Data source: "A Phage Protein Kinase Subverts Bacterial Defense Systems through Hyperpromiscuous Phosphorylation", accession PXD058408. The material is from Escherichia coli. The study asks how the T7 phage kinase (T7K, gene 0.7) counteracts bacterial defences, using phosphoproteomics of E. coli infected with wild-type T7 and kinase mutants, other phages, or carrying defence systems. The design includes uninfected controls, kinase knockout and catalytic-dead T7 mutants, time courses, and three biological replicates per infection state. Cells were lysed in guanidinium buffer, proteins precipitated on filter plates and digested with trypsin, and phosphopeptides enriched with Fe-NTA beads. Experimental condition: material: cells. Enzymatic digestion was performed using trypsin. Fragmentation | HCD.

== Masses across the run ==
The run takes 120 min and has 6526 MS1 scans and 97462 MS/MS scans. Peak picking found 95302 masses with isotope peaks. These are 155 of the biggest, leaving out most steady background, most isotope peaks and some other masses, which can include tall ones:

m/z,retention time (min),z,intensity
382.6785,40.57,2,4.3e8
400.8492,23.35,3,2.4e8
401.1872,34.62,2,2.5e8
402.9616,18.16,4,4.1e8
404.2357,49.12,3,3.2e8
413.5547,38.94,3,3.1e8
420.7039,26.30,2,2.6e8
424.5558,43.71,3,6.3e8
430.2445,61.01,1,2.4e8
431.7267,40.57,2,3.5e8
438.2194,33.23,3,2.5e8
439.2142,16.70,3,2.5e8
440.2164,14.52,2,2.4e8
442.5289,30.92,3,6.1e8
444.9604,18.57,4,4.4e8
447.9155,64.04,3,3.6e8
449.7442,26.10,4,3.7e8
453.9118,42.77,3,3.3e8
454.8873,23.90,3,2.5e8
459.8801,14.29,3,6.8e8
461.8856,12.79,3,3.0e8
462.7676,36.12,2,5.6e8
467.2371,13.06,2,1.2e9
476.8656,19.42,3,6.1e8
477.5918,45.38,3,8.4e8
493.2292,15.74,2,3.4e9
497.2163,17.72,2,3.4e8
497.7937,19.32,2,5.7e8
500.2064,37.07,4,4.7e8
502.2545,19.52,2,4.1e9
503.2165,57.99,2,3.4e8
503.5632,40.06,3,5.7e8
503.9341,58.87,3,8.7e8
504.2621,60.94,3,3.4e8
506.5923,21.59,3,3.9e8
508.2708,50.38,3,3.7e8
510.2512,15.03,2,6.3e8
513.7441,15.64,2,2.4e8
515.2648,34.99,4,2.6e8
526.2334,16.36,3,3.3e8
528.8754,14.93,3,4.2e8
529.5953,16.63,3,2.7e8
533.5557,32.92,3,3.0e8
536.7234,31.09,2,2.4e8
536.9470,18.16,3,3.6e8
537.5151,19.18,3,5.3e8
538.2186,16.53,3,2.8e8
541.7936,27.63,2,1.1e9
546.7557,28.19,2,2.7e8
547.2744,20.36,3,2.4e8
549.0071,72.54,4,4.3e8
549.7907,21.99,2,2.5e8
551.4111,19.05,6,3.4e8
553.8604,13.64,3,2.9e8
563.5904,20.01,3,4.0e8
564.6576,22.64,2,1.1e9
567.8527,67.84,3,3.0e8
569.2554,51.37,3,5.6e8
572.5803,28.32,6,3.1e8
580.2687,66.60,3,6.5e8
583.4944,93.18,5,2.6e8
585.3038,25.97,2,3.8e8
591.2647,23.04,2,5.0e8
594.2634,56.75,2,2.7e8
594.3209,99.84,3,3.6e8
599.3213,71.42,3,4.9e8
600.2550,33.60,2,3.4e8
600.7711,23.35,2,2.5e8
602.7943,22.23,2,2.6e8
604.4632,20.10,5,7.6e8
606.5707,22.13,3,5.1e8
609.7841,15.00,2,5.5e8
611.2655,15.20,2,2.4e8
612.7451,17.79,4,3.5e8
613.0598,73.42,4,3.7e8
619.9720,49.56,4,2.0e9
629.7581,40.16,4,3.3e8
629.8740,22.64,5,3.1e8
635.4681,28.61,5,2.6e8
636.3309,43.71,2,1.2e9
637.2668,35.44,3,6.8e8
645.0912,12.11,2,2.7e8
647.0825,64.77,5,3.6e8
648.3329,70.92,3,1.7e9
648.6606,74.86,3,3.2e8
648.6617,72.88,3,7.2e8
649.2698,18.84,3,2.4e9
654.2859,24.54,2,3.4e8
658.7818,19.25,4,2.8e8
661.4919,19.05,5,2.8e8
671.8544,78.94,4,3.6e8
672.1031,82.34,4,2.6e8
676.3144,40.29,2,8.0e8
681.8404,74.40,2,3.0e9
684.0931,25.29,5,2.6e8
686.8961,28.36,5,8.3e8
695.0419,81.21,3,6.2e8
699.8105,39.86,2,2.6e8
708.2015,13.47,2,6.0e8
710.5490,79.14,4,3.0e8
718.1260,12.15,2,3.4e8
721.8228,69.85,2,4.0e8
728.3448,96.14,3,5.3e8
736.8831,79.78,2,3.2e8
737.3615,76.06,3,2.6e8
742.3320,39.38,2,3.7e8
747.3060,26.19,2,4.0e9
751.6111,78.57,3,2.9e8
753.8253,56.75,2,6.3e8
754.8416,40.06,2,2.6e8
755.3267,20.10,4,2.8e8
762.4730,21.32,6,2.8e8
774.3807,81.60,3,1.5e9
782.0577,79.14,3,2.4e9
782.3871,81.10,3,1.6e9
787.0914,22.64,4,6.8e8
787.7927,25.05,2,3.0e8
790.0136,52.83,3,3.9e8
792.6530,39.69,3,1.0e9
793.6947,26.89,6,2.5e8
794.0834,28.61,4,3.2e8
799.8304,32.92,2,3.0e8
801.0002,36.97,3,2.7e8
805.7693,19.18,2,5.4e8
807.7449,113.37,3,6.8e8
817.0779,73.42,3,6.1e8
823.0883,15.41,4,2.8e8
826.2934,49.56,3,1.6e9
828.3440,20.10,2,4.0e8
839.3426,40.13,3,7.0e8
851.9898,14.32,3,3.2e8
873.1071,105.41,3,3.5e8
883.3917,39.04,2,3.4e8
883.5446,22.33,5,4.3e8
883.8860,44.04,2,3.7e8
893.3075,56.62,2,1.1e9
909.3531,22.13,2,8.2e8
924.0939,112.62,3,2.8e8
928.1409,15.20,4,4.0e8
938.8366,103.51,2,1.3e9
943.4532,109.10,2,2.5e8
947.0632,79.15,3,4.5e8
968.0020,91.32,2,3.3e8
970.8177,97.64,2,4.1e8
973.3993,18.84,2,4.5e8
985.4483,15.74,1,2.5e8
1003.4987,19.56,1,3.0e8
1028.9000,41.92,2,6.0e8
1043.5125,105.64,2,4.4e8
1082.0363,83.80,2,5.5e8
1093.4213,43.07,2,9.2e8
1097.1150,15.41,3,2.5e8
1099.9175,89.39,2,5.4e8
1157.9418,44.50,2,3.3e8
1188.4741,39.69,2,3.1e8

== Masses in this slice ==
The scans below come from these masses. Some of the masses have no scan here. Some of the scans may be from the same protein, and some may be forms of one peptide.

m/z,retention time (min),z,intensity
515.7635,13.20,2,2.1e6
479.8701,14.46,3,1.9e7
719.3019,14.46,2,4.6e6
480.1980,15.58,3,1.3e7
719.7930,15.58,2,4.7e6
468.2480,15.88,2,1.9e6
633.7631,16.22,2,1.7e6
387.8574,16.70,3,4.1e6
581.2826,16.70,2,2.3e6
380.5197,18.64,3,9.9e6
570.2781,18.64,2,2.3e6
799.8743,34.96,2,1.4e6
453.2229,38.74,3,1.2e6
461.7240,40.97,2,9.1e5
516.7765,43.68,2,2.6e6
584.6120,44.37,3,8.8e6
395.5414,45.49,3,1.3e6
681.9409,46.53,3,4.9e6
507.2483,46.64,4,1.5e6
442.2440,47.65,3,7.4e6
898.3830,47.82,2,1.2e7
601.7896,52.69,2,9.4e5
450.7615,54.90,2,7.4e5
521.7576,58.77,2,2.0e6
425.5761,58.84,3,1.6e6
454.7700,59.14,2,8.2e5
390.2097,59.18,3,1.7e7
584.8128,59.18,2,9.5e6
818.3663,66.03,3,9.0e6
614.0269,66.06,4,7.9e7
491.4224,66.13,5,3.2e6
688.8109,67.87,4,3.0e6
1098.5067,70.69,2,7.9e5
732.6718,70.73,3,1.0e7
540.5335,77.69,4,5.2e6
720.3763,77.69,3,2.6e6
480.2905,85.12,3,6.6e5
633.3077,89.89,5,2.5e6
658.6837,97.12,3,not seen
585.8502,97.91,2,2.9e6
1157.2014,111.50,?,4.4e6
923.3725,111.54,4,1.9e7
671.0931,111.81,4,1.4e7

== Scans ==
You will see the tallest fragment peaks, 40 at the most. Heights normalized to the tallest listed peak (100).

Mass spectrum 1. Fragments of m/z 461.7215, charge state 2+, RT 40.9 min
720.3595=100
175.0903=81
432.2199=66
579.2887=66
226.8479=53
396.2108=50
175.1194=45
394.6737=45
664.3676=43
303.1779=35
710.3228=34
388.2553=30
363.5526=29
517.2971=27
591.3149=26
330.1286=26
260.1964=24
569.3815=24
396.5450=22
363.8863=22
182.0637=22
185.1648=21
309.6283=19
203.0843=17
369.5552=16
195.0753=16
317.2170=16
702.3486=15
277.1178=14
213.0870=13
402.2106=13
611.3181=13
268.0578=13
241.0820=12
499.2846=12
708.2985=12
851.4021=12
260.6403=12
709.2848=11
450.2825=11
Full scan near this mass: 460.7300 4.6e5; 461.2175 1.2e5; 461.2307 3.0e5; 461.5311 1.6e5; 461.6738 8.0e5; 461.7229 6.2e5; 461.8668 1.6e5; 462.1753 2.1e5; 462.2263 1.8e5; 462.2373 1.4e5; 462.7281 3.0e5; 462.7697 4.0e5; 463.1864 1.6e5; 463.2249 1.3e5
Matches:
1) AMEEAMIK [0.98]
Peak annotations: {"260.1964": "y2 +IK", "591.3149": "y5 +EAM", "720.3595": "y6 +E", "851.4021": "y7 +M", "203.0843": "b2 +AM", "702.3486": "y6-H2O", "175.0903": "a2", "330.1286": "internal-EEA"}
Probable co-eluting peptide: EEFEAGIK, charge 2, m/z 461.73; its peaks: y3 317.2170, y4 388.2553, y5 517.2971, y6 664.3676

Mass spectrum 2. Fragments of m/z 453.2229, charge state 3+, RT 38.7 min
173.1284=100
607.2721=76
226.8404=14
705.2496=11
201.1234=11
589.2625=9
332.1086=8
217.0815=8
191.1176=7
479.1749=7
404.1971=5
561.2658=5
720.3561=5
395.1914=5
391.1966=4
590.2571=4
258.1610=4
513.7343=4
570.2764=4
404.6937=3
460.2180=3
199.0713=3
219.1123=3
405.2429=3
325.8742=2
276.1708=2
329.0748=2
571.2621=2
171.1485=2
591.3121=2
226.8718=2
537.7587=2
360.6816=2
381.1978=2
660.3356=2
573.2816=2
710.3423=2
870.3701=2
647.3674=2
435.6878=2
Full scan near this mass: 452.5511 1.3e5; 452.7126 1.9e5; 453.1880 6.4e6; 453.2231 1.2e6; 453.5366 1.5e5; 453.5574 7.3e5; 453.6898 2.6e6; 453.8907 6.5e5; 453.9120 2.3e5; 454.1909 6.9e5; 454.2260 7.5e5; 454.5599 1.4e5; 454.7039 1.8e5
Matches:
1) AFLGVC(cam)HSMAHK [0.85]
2) something unlisted [0.15]
Peak annotations: {"573.2816": "y5", "710.3423": "y6 +H", "870.3701": "y7 +C(cam)", "435.6878": "y7 2+", "513.7343": "y9 2+ +GV", "570.2764": "y10 2+ +L", "219.1123": "b2 +AF", "561.2658": "y10-H2O 2+", "191.1176": "a2"}

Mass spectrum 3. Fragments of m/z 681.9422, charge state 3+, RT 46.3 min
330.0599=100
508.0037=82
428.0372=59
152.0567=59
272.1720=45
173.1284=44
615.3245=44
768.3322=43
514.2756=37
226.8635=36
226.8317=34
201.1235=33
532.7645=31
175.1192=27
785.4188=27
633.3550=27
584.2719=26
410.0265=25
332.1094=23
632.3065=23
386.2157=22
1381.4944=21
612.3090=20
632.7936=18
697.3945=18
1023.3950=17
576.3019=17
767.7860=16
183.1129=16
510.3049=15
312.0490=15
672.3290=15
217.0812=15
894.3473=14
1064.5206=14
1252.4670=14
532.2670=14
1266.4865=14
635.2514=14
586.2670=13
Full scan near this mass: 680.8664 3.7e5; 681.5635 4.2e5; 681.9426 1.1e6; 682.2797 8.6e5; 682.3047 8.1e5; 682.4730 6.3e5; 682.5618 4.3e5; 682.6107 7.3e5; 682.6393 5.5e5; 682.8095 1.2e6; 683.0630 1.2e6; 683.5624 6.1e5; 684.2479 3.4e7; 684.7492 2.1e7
Matches:
1) LSEDAFDDQC(gsh)TGANPR [0.90]
Peak annotations: {"175.1192": "y1 +R", "272.1720": "y2 +P", "386.2157": "y3 +N", "514.2756": "y5 +GA", "615.3245": "y6 +T", "1023.3950": "y7 +C(gsh)", "1266.4865": "y9 +DQ", "201.1235": "b2 +LS", "183.1129": "b2-H2O", "173.1284": "a2", "332.1094": "internal-SED"}

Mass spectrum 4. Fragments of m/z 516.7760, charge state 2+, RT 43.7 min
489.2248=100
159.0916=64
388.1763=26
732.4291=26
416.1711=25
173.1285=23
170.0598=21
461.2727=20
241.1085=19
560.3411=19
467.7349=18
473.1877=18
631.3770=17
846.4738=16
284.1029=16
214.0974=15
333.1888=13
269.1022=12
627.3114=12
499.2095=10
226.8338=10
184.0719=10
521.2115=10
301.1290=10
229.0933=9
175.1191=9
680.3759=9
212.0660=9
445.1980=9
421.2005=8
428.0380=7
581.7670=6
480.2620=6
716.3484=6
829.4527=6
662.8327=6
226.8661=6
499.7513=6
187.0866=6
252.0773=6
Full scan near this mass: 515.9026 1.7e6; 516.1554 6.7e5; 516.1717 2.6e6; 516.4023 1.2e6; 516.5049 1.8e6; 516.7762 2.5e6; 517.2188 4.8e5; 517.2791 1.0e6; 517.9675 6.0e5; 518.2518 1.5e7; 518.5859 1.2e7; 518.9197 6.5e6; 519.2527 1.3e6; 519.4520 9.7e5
Matches:
1) WNTAVGASVK [0.99]
Peak annotations: {"461.2727": "y5", "560.3411": "y6 +V", "631.3770": "y7 +A", "732.4291": "y8 +T", "846.4738": "y9 +N", "301.1290": "b2 +WN", "829.4527": "y9-NH3", "284.1029": "b2-NH3", "159.0916": "W immonium"}

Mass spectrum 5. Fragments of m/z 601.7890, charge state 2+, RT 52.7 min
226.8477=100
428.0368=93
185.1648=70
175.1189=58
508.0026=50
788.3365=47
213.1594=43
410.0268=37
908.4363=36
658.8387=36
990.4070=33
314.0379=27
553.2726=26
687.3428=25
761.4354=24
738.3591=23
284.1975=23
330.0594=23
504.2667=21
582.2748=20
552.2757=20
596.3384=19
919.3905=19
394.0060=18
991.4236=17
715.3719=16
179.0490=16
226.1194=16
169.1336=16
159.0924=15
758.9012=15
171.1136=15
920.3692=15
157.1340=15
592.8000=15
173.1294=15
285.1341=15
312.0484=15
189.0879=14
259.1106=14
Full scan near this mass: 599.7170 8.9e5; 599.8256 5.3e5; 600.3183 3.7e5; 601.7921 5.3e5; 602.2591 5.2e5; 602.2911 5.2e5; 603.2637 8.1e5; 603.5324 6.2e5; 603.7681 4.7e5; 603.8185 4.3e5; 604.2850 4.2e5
Matches:
1) LVAMGGIGHTSC(cam) [0.70]
2) something unlisted [0.30]
Peak annotations: {"179.0490": "y1 +C(cam)", "788.3365": "y8", "919.3905": "y9 +M", "990.4070": "y10 +A", "213.1594": "b2 +LV", "284.1975": "b3 +A", "185.1648": "a2"}

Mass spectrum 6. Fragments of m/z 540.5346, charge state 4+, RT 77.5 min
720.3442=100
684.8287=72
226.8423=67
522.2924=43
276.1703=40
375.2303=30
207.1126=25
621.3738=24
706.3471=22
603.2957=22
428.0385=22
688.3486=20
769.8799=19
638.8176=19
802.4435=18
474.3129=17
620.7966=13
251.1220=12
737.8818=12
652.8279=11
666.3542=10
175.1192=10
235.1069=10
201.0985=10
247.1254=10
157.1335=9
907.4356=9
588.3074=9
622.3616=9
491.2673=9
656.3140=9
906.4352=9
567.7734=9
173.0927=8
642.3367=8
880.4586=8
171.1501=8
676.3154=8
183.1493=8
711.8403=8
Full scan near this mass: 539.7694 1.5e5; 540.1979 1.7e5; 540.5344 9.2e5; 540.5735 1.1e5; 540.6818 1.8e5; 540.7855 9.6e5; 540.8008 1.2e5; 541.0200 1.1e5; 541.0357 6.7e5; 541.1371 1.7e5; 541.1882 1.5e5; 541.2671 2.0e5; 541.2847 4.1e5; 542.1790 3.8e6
Matches:
1) YAMGHGGLRPEAAGAVVFKVE [0.90]
Peak annotations: {"247.1254": "y2 +VE", "522.2924": "y4 +FK", "642.3367": "y19 3+", "235.1069": "b2 +YA", "620.7966": "b12 2+", "656.3140": "b13 2+ +A", "684.8287": "b14 2+ +G", "720.3442": "b15 2+ +A", "769.8799": "b16 2+ +V", "676.3154": "b14-NH3 2+", "711.8403": "b15-NH3 2+", "207.1126": "a2", "276.1703": "internal-FK"}

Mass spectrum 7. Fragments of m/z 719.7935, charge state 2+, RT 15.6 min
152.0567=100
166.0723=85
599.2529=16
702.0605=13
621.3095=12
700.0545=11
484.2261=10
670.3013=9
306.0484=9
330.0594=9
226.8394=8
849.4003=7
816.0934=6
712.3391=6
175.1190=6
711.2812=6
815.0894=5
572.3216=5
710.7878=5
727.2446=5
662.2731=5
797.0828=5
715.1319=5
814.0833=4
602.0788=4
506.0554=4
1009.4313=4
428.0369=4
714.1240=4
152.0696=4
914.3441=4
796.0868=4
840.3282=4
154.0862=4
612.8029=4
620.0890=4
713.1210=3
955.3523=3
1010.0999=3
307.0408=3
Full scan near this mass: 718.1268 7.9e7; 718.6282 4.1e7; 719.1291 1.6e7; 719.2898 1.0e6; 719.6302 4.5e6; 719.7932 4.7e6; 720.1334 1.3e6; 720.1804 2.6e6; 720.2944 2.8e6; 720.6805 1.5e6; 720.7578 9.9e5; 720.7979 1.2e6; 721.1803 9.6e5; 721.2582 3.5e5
Matches:
1) DANEC(cam)HLN(deam)GHDR [0.99]
Peak annotations: {"175.1190": "y1 +R", "484.2261": "y4 +GHD", "599.2529": "y5 +N(deam)", "712.3391": "y6 +L", "849.4003": "y7 +H", "1009.4313": "y8 +C(cam)", "662.2731": "y11 2+ +ANE", "727.2446": "b6", "840.3282": "b7 +L", "955.3523": "b8 +N(deam)", "710.7878": "p-H2O 2+", "711.2812": "p-NH3 2+"}

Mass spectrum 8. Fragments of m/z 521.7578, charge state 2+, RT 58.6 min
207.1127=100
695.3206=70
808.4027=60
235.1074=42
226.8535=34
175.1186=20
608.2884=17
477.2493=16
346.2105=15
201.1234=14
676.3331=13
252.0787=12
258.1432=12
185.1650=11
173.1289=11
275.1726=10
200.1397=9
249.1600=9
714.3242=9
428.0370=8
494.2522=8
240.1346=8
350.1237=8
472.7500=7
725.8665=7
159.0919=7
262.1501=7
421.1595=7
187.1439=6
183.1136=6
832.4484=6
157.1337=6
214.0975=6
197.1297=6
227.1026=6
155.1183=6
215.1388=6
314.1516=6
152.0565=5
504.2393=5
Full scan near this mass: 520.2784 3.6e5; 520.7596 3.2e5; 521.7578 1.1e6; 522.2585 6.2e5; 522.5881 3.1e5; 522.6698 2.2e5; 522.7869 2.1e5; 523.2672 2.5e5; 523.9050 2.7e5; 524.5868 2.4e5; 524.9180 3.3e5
Matches:
1) AYLSMMAQK [0.99]
Peak annotations: {"275.1726": "y2 +QK", "346.2105": "y3 +A", "477.2493": "y4 +M", "608.2884": "y5 +M", "695.3206": "y6 +S", "808.4027": "y7 +L", "235.1074": "b2 +AY", "258.1432": "y2-NH3", "207.1127": "a2", "173.1289": "internal-LS-CO", "183.1136": "internal-LS-H2O", "201.1234": "internal-LS", "421.1595": "internal-SMMA"}

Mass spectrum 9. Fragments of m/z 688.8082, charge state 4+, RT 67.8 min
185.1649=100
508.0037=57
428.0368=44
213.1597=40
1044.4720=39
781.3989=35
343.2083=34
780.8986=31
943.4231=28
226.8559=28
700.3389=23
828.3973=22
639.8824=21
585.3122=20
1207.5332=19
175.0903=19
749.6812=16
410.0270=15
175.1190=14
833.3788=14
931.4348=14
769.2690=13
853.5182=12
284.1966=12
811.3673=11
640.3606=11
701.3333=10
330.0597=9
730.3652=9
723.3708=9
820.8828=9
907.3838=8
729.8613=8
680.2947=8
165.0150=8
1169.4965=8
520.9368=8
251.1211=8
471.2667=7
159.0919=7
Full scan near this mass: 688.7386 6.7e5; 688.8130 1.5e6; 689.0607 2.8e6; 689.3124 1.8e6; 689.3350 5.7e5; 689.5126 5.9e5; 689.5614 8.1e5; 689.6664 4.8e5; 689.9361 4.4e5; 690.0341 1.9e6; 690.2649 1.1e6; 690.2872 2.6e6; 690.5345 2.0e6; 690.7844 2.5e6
Matches:
1) LVAMGGIGHTSC(gsh)LYTDQDNQPAR [0.75]
2) something unlisted [0.25]
Peak annotations: {"175.1190": "y1 +R", "343.2083": "y3 +PA", "471.2667": "y4 +Q", "585.3122": "y5 +N", "700.3389": "y6 +D", "828.3973": "y7 +Q", "943.4231": "y8 +D", "1044.4720": "y9 +T", "1207.5332": "y10 +Y", "1169.4965": "y19 2+", "213.1597": "b2 +LV", "284.1966": "b3 +A", "811.3673": "y7-NH3", "185.1649": "a2"}

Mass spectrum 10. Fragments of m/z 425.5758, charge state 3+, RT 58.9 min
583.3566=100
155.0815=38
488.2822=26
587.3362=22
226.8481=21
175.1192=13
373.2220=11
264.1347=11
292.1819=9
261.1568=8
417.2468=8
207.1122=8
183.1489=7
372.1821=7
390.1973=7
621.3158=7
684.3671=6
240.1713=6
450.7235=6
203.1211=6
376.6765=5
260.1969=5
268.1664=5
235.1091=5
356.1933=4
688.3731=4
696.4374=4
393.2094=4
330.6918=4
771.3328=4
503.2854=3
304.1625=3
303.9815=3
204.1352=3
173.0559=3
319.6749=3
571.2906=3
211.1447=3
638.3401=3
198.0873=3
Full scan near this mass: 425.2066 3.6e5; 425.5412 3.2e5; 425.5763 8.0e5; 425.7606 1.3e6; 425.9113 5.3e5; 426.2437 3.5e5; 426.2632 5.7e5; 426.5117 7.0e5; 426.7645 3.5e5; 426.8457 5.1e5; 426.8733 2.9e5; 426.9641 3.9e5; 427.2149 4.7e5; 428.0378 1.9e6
Matches:
1) MEKSIVVAIER [0.90]
Peak annotations: {"175.1192": "y1 +R", "304.1625": "y2 +E", "417.2468": "y3 +I", "488.2822": "y4 +A", "688.3731": "b6", "571.2906": "b5-H2O"}
Probable co-eluting peptide: GPIPLPTR, charge 2, m/z 425.76; its peaks: b2 155.0815, b3 268.1664, y3 373.2220, y5 583.3566, y6 696.4374

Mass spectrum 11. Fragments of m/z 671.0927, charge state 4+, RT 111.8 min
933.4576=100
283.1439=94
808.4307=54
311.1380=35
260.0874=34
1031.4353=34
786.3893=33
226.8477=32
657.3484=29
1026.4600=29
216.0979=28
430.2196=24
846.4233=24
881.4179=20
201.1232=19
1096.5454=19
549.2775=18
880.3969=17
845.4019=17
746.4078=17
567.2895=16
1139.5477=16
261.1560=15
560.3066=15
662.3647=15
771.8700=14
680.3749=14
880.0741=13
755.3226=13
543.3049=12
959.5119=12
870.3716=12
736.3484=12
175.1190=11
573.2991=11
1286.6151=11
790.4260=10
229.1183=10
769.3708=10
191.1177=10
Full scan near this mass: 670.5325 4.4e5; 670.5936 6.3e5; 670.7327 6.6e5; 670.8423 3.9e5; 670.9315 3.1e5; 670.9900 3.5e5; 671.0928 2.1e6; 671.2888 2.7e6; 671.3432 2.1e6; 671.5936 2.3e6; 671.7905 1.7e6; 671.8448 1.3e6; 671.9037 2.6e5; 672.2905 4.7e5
Matches:
1) VHSAATIAGIAFANAFLGVC(cam)HSMAHK [0.90]
Peak annotations: {"870.3716": "y7", "1026.4600": "y9 +GV", "1139.5477": "y10 +L", "1286.6151": "y11 +F", "736.3484": "y13 2+ +NA", "771.8700": "y14 2+ +A", "845.4019": "y15 2+ +F", "567.2895": "b6", "680.3749": "b7 +I", "808.4307": "b9 +AG", "549.2775": "b6-H2O", "662.3647": "b7-H2O", "790.4260": "b9-H2O"}
Probable co-eluting peptide: SGDIDPAIIFHLHDTLGMSVDAINK, charge 4, m/z 670.59; its peaks: b3 260.0874, y2 261.1560, y5 560.3066, y7 746.4078, b8 769.3708

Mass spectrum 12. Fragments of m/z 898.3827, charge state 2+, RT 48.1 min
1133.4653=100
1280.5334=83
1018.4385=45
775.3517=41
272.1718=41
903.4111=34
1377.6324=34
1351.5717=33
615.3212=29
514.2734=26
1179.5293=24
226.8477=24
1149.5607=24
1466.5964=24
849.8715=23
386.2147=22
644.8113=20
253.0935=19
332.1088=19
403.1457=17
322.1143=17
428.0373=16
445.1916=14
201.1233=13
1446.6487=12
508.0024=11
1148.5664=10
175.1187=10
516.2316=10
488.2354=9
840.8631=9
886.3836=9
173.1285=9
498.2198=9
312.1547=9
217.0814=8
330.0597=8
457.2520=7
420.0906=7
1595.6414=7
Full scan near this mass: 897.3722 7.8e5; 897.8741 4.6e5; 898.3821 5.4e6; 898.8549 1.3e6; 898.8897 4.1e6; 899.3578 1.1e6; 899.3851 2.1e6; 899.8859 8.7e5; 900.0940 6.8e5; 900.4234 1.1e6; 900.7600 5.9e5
Compared with scan 3, the neutral mass is about 248.05 Da lighter. Recurring here: scan 3's b2, y1, y2, y3, y5 and y6. Shifted by that mass: that scan's y7 to 775.3517, y9 to 1018.4385.
Matches:
1) LSEDAFDDQC(cam)TGANPR [0.99]
Peak annotations: {"175.1187": "y1 +R", "272.1718": "y2 +P", "386.2147": "y3 +N", "457.2520": "y4 +A", "514.2734": "y5 +G", "615.3212": "y6 +T", "775.3517": "y7 +C(cam)", "903.4111": "y8 +Q", "1018.4385": "y9 +D", "1133.4653": "y10 +D", "1280.5334": "y11 +F", "1351.5717": "y12 +A", "1466.5964": "y13 +D", "1595.6414": "y14 +E", "201.1233": "b2 +LS", "445.1916": "b4 +ED", "516.2316": "b5 +A", "886.3836": "y8-NH3", "312.1547": "b3-H2O", "498.2198": "b5-H2O", "173.1285": "a2", "488.2354": "a5", "217.0814": "internal-SE", "332.1088": "internal-SED", "403.1457": "internal-SEDA"}

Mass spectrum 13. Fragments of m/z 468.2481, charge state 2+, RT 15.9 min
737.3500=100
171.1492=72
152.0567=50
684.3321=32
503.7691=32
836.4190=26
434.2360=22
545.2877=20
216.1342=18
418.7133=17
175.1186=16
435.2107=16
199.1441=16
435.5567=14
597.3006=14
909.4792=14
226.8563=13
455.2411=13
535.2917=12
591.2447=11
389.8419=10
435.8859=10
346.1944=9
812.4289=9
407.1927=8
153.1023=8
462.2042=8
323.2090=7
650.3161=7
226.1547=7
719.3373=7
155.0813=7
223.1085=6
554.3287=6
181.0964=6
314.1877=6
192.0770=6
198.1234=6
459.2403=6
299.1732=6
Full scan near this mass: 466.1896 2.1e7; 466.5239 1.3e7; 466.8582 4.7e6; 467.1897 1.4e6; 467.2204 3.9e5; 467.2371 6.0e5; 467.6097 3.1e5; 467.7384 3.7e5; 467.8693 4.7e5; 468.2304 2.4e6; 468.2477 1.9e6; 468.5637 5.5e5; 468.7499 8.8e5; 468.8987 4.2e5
Matches:
1) VVSDKMEK [0.99]
Peak annotations: {"407.1927": "y3 +MEK", "535.2917": "y4 +K", "650.3161": "y5 +D", "737.3500": "y6 +S", "836.4190": "y7 +V", "418.7133": "y7 2+", "199.1441": "b2 +VV", "719.3373": "y6-H2O", "171.1492": "a2", "459.2403": "p-H2O 2+", "462.2042": "internal-SDKM"}

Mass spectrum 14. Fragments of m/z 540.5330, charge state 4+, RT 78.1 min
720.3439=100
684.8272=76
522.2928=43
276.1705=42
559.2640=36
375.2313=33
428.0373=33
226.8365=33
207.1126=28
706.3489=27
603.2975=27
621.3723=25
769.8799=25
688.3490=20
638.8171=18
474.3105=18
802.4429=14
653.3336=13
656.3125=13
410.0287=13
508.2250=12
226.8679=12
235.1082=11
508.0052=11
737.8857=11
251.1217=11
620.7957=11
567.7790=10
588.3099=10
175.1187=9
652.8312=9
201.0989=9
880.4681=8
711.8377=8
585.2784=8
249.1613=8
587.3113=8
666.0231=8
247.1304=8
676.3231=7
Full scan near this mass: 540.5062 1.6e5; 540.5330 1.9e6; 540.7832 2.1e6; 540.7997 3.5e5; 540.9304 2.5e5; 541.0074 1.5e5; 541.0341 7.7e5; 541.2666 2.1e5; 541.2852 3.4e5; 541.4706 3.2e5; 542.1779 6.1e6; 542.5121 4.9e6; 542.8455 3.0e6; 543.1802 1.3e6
The same precursor as scan 6. The peaks in common include that scan's b2, b12 2+, b13 2+, b14 2+, b15 2+, b16 2+, y2 and y4.
Matches:
1) YAMGHGGLRPEAAGAVVFKVE [0.99]
Peak annotations: {"247.1304": "y2 +VE", "375.2313": "y3 +K", "522.2928": "y4 +F", "621.3723": "y5 +V", "666.0231": "y20 3+", "235.1082": "b2 +YA", "585.2784": "b11 2+", "620.7957": "b12 2+ +A", "656.3125": "b13 2+ +A", "684.8272": "b14 2+ +G", "720.3439": "b15 2+ +A", "769.8799": "b16 2+ +V", "676.3231": "b14-NH3 2+", "711.8377": "b15-NH3 2+", "207.1126": "a2", "276.1705": "internal-FK", "474.3105": "internal-VVFK"}

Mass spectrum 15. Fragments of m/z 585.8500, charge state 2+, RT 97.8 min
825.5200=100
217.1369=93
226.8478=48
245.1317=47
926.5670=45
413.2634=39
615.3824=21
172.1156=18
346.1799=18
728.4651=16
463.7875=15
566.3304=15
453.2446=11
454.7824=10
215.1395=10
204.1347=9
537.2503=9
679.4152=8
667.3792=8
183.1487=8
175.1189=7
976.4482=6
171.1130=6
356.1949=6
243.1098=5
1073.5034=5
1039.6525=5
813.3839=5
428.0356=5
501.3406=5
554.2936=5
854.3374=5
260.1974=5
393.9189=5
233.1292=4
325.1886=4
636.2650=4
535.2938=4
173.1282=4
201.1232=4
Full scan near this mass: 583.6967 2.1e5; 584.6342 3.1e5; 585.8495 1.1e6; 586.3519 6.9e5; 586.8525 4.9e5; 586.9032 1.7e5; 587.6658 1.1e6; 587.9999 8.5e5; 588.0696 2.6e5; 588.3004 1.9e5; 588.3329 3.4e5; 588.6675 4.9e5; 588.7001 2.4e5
Matches:
1) MLTPINQLLK [0.99]
Peak annotations: {"260.1974": "y2 +LK", "501.3406": "y4 +QL", "615.3824": "y5 +N", "728.4651": "y6 +I", "825.5200": "y7 +P", "413.2634": "y7 2+", "926.5670": "y8 +T", "463.7875": "y8 2+", "1039.6525": "y9 +L", "245.1317": "b2 +ML", "346.1799": "b3 +T", "454.7824": "y8-H2O 2+", "217.1369": "a2", "215.1395": "internal-LT", "243.1098": "internal-NQ", "325.1886": "internal-PIN", "356.1949": "internal-INQ", "453.2446": "internal-PINQ", "566.3304": "internal-PINQL", "679.4152": "internal-PINQLL"}

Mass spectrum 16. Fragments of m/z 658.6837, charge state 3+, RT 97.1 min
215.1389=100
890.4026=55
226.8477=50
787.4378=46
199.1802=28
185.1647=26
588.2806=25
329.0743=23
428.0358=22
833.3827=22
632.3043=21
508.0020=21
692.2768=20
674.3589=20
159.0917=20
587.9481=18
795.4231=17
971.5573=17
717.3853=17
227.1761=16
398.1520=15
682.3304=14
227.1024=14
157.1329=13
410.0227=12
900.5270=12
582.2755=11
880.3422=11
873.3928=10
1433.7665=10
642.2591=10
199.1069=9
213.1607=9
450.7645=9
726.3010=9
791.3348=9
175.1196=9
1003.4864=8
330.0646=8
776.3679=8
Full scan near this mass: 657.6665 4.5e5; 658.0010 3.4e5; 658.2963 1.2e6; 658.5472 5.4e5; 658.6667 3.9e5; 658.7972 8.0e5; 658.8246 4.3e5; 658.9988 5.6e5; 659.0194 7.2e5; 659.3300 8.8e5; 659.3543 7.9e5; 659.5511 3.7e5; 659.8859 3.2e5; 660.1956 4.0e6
Matches:
1) SFKPDVIIALGGGSPMDAAK [0.90]
Peak annotations: {"632.3043": "y6", "776.3679": "y8 +GS", "833.3827": "y9 +G", "890.4026": "y10 +G", "1003.4864": "y11 +L", "674.3589": "b6", "787.4378": "b7 +I", "900.5270": "b8 +I", "450.7645": "b8 2+", "971.5573": "b9 +A", "873.3928": "y10-NH3"}

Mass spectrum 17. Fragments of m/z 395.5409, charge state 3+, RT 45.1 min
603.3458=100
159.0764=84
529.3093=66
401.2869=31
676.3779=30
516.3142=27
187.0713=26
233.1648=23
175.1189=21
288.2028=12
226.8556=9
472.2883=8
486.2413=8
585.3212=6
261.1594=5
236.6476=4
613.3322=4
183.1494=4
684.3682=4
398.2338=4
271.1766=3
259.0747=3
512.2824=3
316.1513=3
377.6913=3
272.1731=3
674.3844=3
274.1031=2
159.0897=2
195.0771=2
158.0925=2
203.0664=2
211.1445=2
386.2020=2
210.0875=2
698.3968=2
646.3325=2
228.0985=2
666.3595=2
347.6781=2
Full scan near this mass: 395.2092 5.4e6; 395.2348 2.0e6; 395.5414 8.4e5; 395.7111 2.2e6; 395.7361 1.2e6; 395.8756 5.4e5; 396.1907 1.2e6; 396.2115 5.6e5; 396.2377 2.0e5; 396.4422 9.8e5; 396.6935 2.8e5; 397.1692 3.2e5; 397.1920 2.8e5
Matches:
1) EM(ox)LPLVSSHR [0.90]
Peak annotations: {"175.1189": "y1 +R", "486.2413": "y4 +SSH", "585.3212": "y5 +V", "698.3968": "y6 +L", "398.2338": "y7 2+ +P", "158.0925": "y1-NH3", "259.0747": "b2-H2O"}
Probable co-eluting peptide: DASDLLR, charge 2, m/z 395.21; its peaks: b2 187.0713, b3 274.1031, y2 288.2028, y3 401.2869, y4 516.3142, y5 603.3458, y6 674.3844

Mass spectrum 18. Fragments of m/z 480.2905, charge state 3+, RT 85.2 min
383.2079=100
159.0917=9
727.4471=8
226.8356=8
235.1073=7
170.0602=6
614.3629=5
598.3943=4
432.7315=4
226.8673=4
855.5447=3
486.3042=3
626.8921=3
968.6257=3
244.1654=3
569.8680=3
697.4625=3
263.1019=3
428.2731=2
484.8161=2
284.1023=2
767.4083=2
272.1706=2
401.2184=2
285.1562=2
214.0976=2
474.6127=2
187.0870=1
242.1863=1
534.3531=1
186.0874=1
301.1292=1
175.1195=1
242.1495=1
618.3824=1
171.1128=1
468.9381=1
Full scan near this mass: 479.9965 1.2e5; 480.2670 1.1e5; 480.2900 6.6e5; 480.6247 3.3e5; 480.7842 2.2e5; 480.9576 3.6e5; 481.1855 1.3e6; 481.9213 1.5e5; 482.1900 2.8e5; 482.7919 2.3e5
Matches:
1) WNAVLKLQTLPR [0.99]
Peak annotations: {"175.1195": "y1 +R", "272.1706": "y2 +P", "486.3042": "y4 +TL", "614.3629": "y5 +Q", "727.4471": "y6 +L", "855.5447": "y7 +K", "428.2731": "y7 2+", "968.6257": "y8 +L", "484.8161": "y8 2+", "534.3531": "y9 2+ +V", "569.8680": "y10 2+ +A", "626.8921": "y11 2+ +N", "301.1292": "b2 +WN", "618.3824": "y11-NH3 2+", "284.1023": "b2-NH3", "474.6127": "p-NH3 3+", "285.1562": "internal-NAV", "159.0917": "W immonium"}

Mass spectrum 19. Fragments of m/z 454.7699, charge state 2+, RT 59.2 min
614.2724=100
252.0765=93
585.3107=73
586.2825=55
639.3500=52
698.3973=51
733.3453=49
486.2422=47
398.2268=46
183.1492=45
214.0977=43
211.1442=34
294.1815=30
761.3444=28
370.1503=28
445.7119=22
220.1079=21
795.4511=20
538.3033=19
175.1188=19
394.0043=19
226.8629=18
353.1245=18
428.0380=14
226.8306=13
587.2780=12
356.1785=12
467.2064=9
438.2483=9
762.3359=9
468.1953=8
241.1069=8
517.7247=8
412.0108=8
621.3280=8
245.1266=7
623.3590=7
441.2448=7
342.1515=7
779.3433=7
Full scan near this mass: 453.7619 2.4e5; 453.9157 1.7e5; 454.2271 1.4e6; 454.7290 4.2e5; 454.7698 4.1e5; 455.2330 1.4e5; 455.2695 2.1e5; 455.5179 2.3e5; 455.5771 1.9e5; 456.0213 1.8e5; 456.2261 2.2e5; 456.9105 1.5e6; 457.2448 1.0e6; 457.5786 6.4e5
Compared with scan 17, the neutral mass is about 276.08 Da lighter. The peaks in common include scan 17's y1, y4, y5, y6 and y7 2+.
Matches:
1) LPLVSSHR [0.99]
Peak annotations: {"175.1188": "y1 +R", "486.2422": "y4 +SSH", "585.3107": "y5 +V", "698.3973": "y6 +L", "795.4511": "y7 +P", "398.2268": "y7 2+", "211.1442": "b2 +LP", "183.1492": "a2"}

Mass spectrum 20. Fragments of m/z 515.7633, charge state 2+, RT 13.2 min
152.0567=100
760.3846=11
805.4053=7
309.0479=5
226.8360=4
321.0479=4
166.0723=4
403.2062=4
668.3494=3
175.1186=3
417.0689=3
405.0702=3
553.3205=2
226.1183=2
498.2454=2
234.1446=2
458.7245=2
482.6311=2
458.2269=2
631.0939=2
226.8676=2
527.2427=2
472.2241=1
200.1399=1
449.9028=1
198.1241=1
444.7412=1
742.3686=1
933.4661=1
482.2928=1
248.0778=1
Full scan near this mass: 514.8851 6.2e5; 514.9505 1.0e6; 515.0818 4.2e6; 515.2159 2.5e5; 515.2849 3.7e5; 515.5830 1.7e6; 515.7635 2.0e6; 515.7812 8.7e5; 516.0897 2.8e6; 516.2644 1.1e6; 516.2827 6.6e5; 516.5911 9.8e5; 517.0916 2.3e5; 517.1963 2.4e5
Matches:
1) PQHDQLHR [0.99]
Peak annotations: {"175.1186": "y1 +R", "553.3205": "y4 +QLH", "668.3494": "y5 +D", "805.4053": "y6 +H", "403.2062": "y6 2+", "933.4661": "y7 +Q", "226.1183": "b2 +PQ", "458.2269": "y7-H2O 2+", "458.7245": "y7-NH3 2+", "198.1241": "a2"}

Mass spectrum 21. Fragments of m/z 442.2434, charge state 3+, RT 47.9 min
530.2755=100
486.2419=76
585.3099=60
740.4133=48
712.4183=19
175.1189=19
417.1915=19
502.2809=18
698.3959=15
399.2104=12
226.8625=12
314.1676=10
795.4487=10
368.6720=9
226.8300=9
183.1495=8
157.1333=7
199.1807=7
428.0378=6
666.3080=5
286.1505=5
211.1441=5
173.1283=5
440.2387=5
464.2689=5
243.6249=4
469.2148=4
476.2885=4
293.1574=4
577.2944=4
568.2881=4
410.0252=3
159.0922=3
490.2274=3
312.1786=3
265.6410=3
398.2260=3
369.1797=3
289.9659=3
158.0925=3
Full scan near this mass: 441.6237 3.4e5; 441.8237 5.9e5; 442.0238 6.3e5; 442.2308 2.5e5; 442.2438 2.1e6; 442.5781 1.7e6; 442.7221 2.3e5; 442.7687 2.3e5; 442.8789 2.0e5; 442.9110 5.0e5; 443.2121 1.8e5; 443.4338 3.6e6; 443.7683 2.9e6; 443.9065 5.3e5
Against scan 19, the neutral mass is about 416.18 Da heavier. Recurring here: scan 19's y1, y4, y5, y6, y7 and y7 2+.
Matches:
1) REMLPLVSSHR [0.99]
Peak annotations: {"175.1189": "y1 +R", "312.1786": "y2 +H", "399.2104": "y3 +S", "486.2419": "y4 +S", "243.6249": "y4 2+", "585.3099": "y5 +V", "293.1574": "y5 2+", "698.3959": "y6 +L", "795.4487": "y7 +P", "398.2260": "y7 2+", "286.1505": "b2 +RE", "417.1915": "b3 +M", "530.2755": "b4 +L", "265.6410": "b4 2+", "314.1676": "b5 2+ +P", "740.4133": "b6 +L", "158.0925": "y1-NH3", "469.2148": "y4-NH3", "568.2881": "y5-NH3", "502.2809": "a4", "712.4183": "a6", "183.1495": "internal-LP-CO", "211.1441": "internal-LP"}

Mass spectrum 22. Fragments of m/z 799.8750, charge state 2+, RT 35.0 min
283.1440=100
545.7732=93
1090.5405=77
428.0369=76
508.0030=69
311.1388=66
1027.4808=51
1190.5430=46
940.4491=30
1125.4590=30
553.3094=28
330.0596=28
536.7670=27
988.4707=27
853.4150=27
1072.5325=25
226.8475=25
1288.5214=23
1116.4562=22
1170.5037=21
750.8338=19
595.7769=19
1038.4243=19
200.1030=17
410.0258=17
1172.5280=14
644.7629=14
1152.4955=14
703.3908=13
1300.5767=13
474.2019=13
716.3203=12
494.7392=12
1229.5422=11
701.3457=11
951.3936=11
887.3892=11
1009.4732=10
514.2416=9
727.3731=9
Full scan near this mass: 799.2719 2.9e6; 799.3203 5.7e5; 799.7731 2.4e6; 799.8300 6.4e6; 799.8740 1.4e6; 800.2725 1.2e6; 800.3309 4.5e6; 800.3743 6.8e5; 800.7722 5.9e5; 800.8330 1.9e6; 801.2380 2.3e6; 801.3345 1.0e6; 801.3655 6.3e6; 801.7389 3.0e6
Matches:
1) AQVAINDGNPDEAER [0.90]
Peak annotations: {"716.3203": "y6", "887.3892": "y8 +GN", "1116.4562": "y10 +ND", "1229.5422": "y11 +I", "1300.5767": "y12 +A", "200.1030": "b2 +AQ"}

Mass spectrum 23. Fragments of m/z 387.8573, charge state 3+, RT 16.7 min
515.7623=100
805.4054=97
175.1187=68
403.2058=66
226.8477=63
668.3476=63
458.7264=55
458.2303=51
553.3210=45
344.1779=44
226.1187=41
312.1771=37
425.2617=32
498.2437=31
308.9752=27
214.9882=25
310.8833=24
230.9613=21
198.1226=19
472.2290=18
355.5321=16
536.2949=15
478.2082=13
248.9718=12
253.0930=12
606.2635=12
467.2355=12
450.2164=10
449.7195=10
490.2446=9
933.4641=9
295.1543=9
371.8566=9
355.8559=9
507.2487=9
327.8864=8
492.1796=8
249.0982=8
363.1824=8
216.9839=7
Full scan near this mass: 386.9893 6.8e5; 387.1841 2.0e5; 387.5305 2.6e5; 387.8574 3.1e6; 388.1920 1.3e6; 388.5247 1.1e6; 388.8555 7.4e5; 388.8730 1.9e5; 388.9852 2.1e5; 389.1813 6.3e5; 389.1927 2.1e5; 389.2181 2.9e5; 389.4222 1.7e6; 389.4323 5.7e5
Relative to scan 20, this peptide measures about 131.04 Da heavier. Shared peaks include that scan's y1, y4, y5, y6, y6 2+ and y7.
Matches:
1) MPQHDQLHR [0.99]
Peak annotations: {"175.1187": "y1 +R", "312.1771": "y2 +H", "425.2617": "y3 +L", "553.3210": "y4 +Q", "668.3476": "y5 +D", "805.4054": "y6 +H", "403.2058": "y6 2+", "933.4641": "y7 +Q", "467.2355": "y7 2+", "515.7623": "y8 2+ +P", "344.1779": "y8 3+", "295.1543": "y2-NH3", "536.2949": "y4-NH3", "458.2303": "y7-H2O 2+", "458.7264": "y7-NH3 2+", "507.2487": "y8-NH3 2+", "198.1226": "internal-PQ-CO", "226.1187": "internal-PQ", "253.0930": "internal-HD", "606.2635": "internal-PQHDQ"}

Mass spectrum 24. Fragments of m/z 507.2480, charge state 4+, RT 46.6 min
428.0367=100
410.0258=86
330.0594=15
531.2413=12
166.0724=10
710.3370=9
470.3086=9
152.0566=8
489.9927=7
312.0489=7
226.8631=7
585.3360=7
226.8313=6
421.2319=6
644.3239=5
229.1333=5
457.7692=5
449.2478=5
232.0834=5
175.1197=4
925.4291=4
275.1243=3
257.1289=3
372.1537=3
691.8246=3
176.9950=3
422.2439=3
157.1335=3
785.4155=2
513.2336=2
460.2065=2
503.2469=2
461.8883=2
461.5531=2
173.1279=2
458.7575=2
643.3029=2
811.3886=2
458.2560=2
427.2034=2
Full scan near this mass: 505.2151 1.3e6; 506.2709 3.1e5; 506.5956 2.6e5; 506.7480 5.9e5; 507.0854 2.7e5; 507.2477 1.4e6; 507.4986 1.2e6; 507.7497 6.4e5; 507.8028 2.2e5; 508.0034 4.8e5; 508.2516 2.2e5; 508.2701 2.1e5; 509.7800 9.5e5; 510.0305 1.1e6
Matches:
1) HHGGAALPSSSVNTPWHDR [0.90]
Peak annotations: {"175.1197": "y1 +R", "427.2034": "y3 +HD", "710.3370": "y5 +PW", "811.3886": "y6 +T", "925.4291": "y7 +N", "643.3029": "y11 2+", "691.8246": "y12 2+ +P", "461.5531": "y12 3+", "275.1243": "b2 +HH", "460.2065": "b5 +GGA", "531.2413": "b6 +A", "644.3239": "b7 +L", "513.2336": "b6-H2O", "503.2469": "a6", "461.8883": "y12 3+ M+1"}

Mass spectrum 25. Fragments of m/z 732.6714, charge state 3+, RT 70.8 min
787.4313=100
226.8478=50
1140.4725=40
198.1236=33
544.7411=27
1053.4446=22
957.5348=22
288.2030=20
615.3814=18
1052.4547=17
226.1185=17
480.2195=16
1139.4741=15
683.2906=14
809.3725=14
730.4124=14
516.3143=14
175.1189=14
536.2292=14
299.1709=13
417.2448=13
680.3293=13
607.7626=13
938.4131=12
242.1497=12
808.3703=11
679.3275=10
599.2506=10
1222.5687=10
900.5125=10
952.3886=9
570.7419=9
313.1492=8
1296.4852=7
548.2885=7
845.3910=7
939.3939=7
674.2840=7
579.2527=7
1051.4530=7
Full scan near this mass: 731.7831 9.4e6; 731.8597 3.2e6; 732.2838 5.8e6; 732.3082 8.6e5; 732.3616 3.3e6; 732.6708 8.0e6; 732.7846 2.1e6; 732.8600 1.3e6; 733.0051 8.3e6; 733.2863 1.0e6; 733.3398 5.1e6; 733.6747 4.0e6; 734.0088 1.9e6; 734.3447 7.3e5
Matches:
1) LHVHDENNEC(triox)GIGDVVEIR [0.90]
Peak annotations: {"175.1189": "y1 +R", "288.2030": "y2 +I", "417.2448": "y3 +E", "516.3143": "y4 +V", "615.3814": "y5 +V", "730.4124": "y6 +D", "787.4313": "y7 +G", "900.5125": "y8 +I", "957.5348": "y9 +G", "845.3910": "b7", "480.2195": "b8 2+ +N", "544.7411": "b9 2+ +E", "1296.4852": "b11 +C(triox)G", "536.2292": "b9-NH3 2+"}

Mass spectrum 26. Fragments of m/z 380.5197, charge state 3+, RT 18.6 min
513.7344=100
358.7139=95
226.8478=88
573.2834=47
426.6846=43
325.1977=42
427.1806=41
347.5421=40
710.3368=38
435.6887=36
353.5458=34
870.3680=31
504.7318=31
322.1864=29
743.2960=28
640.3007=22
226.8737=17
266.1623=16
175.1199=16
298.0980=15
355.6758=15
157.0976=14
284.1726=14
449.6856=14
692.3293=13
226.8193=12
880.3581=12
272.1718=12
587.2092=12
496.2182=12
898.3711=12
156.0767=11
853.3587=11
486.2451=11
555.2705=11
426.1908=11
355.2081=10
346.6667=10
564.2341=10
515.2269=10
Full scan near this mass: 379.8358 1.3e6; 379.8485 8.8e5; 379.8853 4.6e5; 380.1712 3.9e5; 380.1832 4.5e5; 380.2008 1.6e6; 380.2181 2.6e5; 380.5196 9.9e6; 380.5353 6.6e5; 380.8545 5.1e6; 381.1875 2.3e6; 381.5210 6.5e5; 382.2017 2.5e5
Relative to scan 2, this peptide measures about 218.11 Da lighter. Recurring here: that scan's y5, y6, y7, y7 2+ and y9 2+.
Matches:
1) LGVC(cam)HSMAHK [0.99]
Peak annotations: {"284.1726": "y2 +HK", "355.2081": "y3 +A", "486.2451": "y4 +M", "573.2834": "y5 +S", "710.3368": "y6 +H", "355.6758": "y6 2+", "870.3680": "y7 +C(cam)", "435.6887": "y7 2+", "513.7344": "y9 2+ +GV", "266.1623": "y2-H2O", "555.2705": "y5-H2O", "692.3293": "y6-H2O", "346.6667": "y6-H2O 2+", "853.3587": "y7-NH3", "426.6846": "y7-H2O 2+", "427.1806": "y7-NH3 2+", "504.7318": "y9-H2O 2+", "157.0976": "internal-GV", "298.0980": "internal-C(cam)H"}

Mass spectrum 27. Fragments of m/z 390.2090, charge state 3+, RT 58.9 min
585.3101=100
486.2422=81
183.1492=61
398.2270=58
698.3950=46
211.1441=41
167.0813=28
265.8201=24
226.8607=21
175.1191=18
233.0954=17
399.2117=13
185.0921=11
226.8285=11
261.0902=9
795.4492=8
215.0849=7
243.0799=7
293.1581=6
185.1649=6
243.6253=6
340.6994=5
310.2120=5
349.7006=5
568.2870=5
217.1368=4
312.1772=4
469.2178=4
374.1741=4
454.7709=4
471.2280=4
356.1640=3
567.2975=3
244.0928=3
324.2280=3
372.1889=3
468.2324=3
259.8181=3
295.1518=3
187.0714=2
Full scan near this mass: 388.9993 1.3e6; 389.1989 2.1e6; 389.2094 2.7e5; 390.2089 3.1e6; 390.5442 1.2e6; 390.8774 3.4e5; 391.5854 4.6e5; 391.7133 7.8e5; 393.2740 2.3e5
Relative to scan 17, this peptide measures about 16.00 Da lighter. Shared peaks include that scan's y1, y4, y5, y6 and y7 2+.
Matches:
1) EMLPLVSSHR [0.99]
Peak annotations: {"175.1191": "y1 +R", "312.1772": "y2 +H", "399.2117": "y3 +S", "486.2422": "y4 +S", "243.6253": "y4 2+", "585.3101": "y5 +V", "293.1581": "y5 2+", "698.3950": "y6 +L", "349.7006": "y6 2+", "795.4492": "y7 +P", "398.2270": "y7 2+", "265.8201": "y7 3+", "454.7709": "y8 2+ +L", "261.0902": "b2 +EM", "374.1741": "b3 +L", "471.2280": "b4 +P", "295.1518": "y2-NH3", "468.2324": "y4-H2O", "469.2178": "y4-NH3", "567.2975": "y5-H2O", "568.2870": "y5-NH3", "340.6994": "y6-H2O 2+", "243.0799": "b2-H2O", "356.1640": "b3-H2O", "233.0954": "a2", "183.1492": "internal-LP-CO", "211.1441": "internal-LP", "310.2120": "internal-PLV", "324.2280": "internal-LPL"}

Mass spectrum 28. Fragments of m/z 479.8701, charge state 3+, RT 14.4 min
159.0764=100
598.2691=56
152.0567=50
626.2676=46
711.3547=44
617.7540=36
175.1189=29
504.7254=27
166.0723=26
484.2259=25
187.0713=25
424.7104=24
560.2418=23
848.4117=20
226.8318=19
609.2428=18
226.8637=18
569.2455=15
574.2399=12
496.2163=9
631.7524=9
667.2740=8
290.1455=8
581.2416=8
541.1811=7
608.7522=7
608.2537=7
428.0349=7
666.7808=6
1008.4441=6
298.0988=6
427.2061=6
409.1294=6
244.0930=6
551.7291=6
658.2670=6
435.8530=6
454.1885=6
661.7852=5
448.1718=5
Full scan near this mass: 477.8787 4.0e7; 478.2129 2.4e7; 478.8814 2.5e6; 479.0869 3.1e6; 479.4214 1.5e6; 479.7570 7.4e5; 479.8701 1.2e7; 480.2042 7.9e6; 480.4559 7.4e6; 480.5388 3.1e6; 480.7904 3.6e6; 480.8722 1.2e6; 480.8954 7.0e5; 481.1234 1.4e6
Relative to scan 7, the neutral mass is about 0.98 Da lighter. Shared peaks include scan 7's y1 and y4. Moved by the same mass, divided by the ion's charge: that scan's y5 to 598.2691, y6 to 711.3547, y7 to 848.4117, y8 to 1008.4441, y11 2+ to 661.7852.
Matches:
1) DANEC(cam)HLNGHDR [0.99]
Peak annotations: {"175.1189": "y1 +R", "290.1455": "y2 +D", "427.2061": "y3 +H", "484.2259": "y4 +G", "598.2691": "y5 +N", "711.3547": "y6 +L", "848.4117": "y7 +H", "424.7104": "y7 2+", "1008.4441": "y8 +C(cam)", "504.7254": "y8 2+", "569.2455": "y9 2+ +E", "626.2676": "y10 2+ +N", "661.7852": "y11 2+ +A", "187.0713": "b2 +DA", "581.2416": "y5-NH3", "496.2163": "y8-NH3 2+", "560.2418": "y9-H2O 2+", "617.7540": "y10-NH3 2+", "159.0764": "a2", "244.0930": "internal-NE", "298.0988": "internal-C(cam)H", "541.1811": "internal-NEC(cam)H"}

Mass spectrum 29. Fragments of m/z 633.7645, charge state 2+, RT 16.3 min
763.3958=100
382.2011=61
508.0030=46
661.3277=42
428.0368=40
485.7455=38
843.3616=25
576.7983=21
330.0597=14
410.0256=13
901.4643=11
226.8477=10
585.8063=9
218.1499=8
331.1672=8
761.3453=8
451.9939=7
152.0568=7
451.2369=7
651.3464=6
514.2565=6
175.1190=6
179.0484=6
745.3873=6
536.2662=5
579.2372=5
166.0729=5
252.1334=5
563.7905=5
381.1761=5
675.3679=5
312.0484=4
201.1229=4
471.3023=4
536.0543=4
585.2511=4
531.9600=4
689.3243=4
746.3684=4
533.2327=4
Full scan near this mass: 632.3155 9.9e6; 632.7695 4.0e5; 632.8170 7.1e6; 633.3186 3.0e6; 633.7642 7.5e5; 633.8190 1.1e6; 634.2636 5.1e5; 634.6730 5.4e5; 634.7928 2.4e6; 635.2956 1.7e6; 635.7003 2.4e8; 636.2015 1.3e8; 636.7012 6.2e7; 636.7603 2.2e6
Matches:
1) LHVHDENNEC(cam) [0.25]
2) something unlisted [0.75]
Peak annotations: {"179.0484": "y1 +C(cam)"}

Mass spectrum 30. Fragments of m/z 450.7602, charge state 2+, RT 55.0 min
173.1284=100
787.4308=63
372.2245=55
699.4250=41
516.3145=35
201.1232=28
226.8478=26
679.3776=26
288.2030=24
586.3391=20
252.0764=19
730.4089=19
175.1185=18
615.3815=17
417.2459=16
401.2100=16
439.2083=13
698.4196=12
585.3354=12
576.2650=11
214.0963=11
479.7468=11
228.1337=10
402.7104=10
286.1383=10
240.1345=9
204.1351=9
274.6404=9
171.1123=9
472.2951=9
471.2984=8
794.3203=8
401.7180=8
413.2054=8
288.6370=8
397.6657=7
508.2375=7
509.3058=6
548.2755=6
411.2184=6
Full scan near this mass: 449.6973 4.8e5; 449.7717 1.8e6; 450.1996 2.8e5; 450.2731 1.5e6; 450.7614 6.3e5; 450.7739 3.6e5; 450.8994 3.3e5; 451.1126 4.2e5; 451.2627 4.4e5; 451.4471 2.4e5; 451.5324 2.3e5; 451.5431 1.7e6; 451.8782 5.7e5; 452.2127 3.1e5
Against scan 25, this peptide measures about 1295.49 Da lighter. The peaks in common include that scan's y1, y2, y3, y4, y5, y6 and y7.
Matches:
1) IGDVVEIR [0.99]
Peak annotations: {"175.1185": "y1 +R", "288.2030": "y2 +I", "417.2459": "y3 +E", "516.3145": "y4 +V", "615.3815": "y5 +V", "730.4089": "y6 +D", "787.4308": "y7 +G", "171.1123": "b2 +IG", "286.1383": "b3 +D"}

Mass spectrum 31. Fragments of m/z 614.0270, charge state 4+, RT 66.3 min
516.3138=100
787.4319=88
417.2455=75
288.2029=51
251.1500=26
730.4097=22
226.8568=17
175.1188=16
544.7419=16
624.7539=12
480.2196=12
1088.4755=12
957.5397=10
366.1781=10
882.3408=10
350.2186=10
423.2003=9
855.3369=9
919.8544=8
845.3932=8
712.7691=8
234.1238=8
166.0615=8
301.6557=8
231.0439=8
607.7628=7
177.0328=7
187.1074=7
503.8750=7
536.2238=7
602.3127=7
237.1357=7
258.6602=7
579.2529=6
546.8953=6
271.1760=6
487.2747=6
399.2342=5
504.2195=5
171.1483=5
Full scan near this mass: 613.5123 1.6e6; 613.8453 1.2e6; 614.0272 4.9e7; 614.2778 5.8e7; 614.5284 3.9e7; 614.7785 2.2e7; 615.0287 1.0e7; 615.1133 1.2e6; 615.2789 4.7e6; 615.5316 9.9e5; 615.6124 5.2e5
Relative to scan 25, this peptide measures about 257.09 Da heavier. The peaks in common include scan 25's b9 2+, y1, y2, y3, y4, y6, y7 and y9.
Matches:
1) LHVHDENNEC(gsh)GIGDVVEIR [0.85]
2) something unlisted [0.15]
Peak annotations: {"175.1188": "y1 +R", "288.2029": "y2 +I", "417.2455": "y3 +E", "516.3138": "y4 +V", "258.6602": "y4 2+", "730.4097": "y6 +DV", "787.4319": "y7 +G", "957.5397": "y9 +GI", "251.1500": "b2 +LH", "350.2186": "b3 +V", "487.2747": "b4 +H", "301.6557": "b5 2+ +D", "366.1781": "b6 2+ +E", "845.3932": "b7 +N", "423.2003": "b7 2+", "480.2196": "b8 2+ +N", "1088.4755": "b9 +E", "544.7419": "b9 2+", "919.8544": "b14 2+", "271.1760": "y2-NH3", "399.2342": "y3-H2O", "536.2238": "b9-NH3 2+", "237.1357": "internal-HV"}

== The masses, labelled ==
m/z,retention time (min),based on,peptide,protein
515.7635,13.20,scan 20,PQHDQLHR,hslO
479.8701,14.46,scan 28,DANEC(cam)HLNGHDR,-
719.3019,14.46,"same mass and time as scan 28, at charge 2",DANEC(cam)HLNGHDR,-
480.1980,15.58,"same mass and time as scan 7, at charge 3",DANEC(cam)HLN(deam)GHDR,-
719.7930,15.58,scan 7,DANEC(cam)HLN(deam)GHDR,-
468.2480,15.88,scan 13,VVSDKMEK,rpsQ
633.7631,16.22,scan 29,LHVHDENNEC(cam) (only a guess),"rpsQ, if the peptide is right"
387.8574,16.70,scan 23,MPQHDQLHR,hslO
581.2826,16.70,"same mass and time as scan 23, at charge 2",MPQHDQLHR,hslO
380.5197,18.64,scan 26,LGVC(cam)HSMAHK,adhE
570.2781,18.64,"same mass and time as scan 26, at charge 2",LGVC(cam)HSMAHK,adhE
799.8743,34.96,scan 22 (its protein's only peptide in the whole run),AQVAINDGNPDEAER,malT (rests on one peptide)
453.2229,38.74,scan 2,AFLGVC(cam)HSMAHK,adhE
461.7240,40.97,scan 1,AMEEAMIK,purR
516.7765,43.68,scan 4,WNTAVGASVK,-
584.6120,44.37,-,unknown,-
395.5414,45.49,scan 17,EM(ox)LPLVSSHR,pdhR
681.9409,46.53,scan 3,LSEDAFDDQC(gsh)TGANPR,adhE
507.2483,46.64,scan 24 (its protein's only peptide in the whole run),HHGGAALPSSSVNTPWHDR,glpR (rests on one peptide)
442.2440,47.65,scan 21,REMLPLVSSHR,pdhR
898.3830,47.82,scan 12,LSEDAFDDQC(cam)TGANPR,adhE
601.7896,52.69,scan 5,LVAMGGIGHTSC(cam) (uncertain),"adhE, if the peptide is right"
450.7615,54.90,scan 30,IGDVVEIR,rpsQ
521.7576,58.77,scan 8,AYLSMMAQK,purR
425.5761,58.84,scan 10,MEKSIVVAIER,rpsQ
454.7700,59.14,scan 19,LPLVSSHR,pdhR
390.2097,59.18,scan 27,EMLPLVSSHR,pdhR
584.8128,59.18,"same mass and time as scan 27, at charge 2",EMLPLVSSHR,pdhR
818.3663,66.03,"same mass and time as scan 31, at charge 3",LHVHDENNEC(gsh)GIGDVVEIR,rpsQ
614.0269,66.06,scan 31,LHVHDENNEC(gsh)GIGDVVEIR,rpsQ
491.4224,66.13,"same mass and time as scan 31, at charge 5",LHVHDENNEC(gsh)GIGDVVEIR,rpsQ
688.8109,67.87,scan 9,LVAMGGIGHTSC(gsh)LYTDQDNQPAR (uncertain),"adhE, if the peptide is right"
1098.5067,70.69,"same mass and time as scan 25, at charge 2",LHVHDENNEC(triox)GIGDVVEIR,rpsQ
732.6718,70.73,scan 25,LHVHDENNEC(triox)GIGDVVEIR,rpsQ
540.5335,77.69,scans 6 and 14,YAMGHGGLRPEAAGAVVFKVE,-
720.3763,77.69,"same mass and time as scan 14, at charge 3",YAMGHGGLRPEAAGAVVFKVE,-
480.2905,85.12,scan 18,WNAVLKLQTLPR,rpsN
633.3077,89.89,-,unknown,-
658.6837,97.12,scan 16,SFKPDVIIALGGGSPMDAAK,adhE
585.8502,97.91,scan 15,MLTPINQLLK,-
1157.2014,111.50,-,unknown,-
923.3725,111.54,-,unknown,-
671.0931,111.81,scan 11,VHSAATIAGIAFANAFLGVC(cam)HSMAHK,adhE

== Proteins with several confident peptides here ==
- Scans 1 and 8: 2 peptides of HTH-type transcriptional repressor PurR (purR, P0ACP8). These scans cover residues 106-114 and 203-210 of its 341 residues.
- Scans 2, 3, 11, 12, 16 and 26: 5 peptides of Bifunctional aldehyde-alcohol dehydrogenase AdhE (adhE, P0A9Q8). These scans cover residues 534-553, 703-728 and 832-847 of its 891 residues. Scans 5 and 9 may belong here too.
- Scans 10, 13, 25, 30 and 31: 4 peptides of Small ribosomal subunit protein uS17 (rpsQ, P0AG65). These scans cover residues 12-27 and 44-62 of its 84 residues. Scan 29 may belong here too.
- Scans 17, 19, 21 and 27: 3 peptides of Pyruvate dehydrogenase complex repressor (pdhR, P0ACM1). These scans cover residues 192-202 of its 254 residues.
- Scans 20 and 23: 2 peptides of 33 kDa chaperonin (hslO, P0A6Y7). These scans cover residues 1-9 of its 292 residues.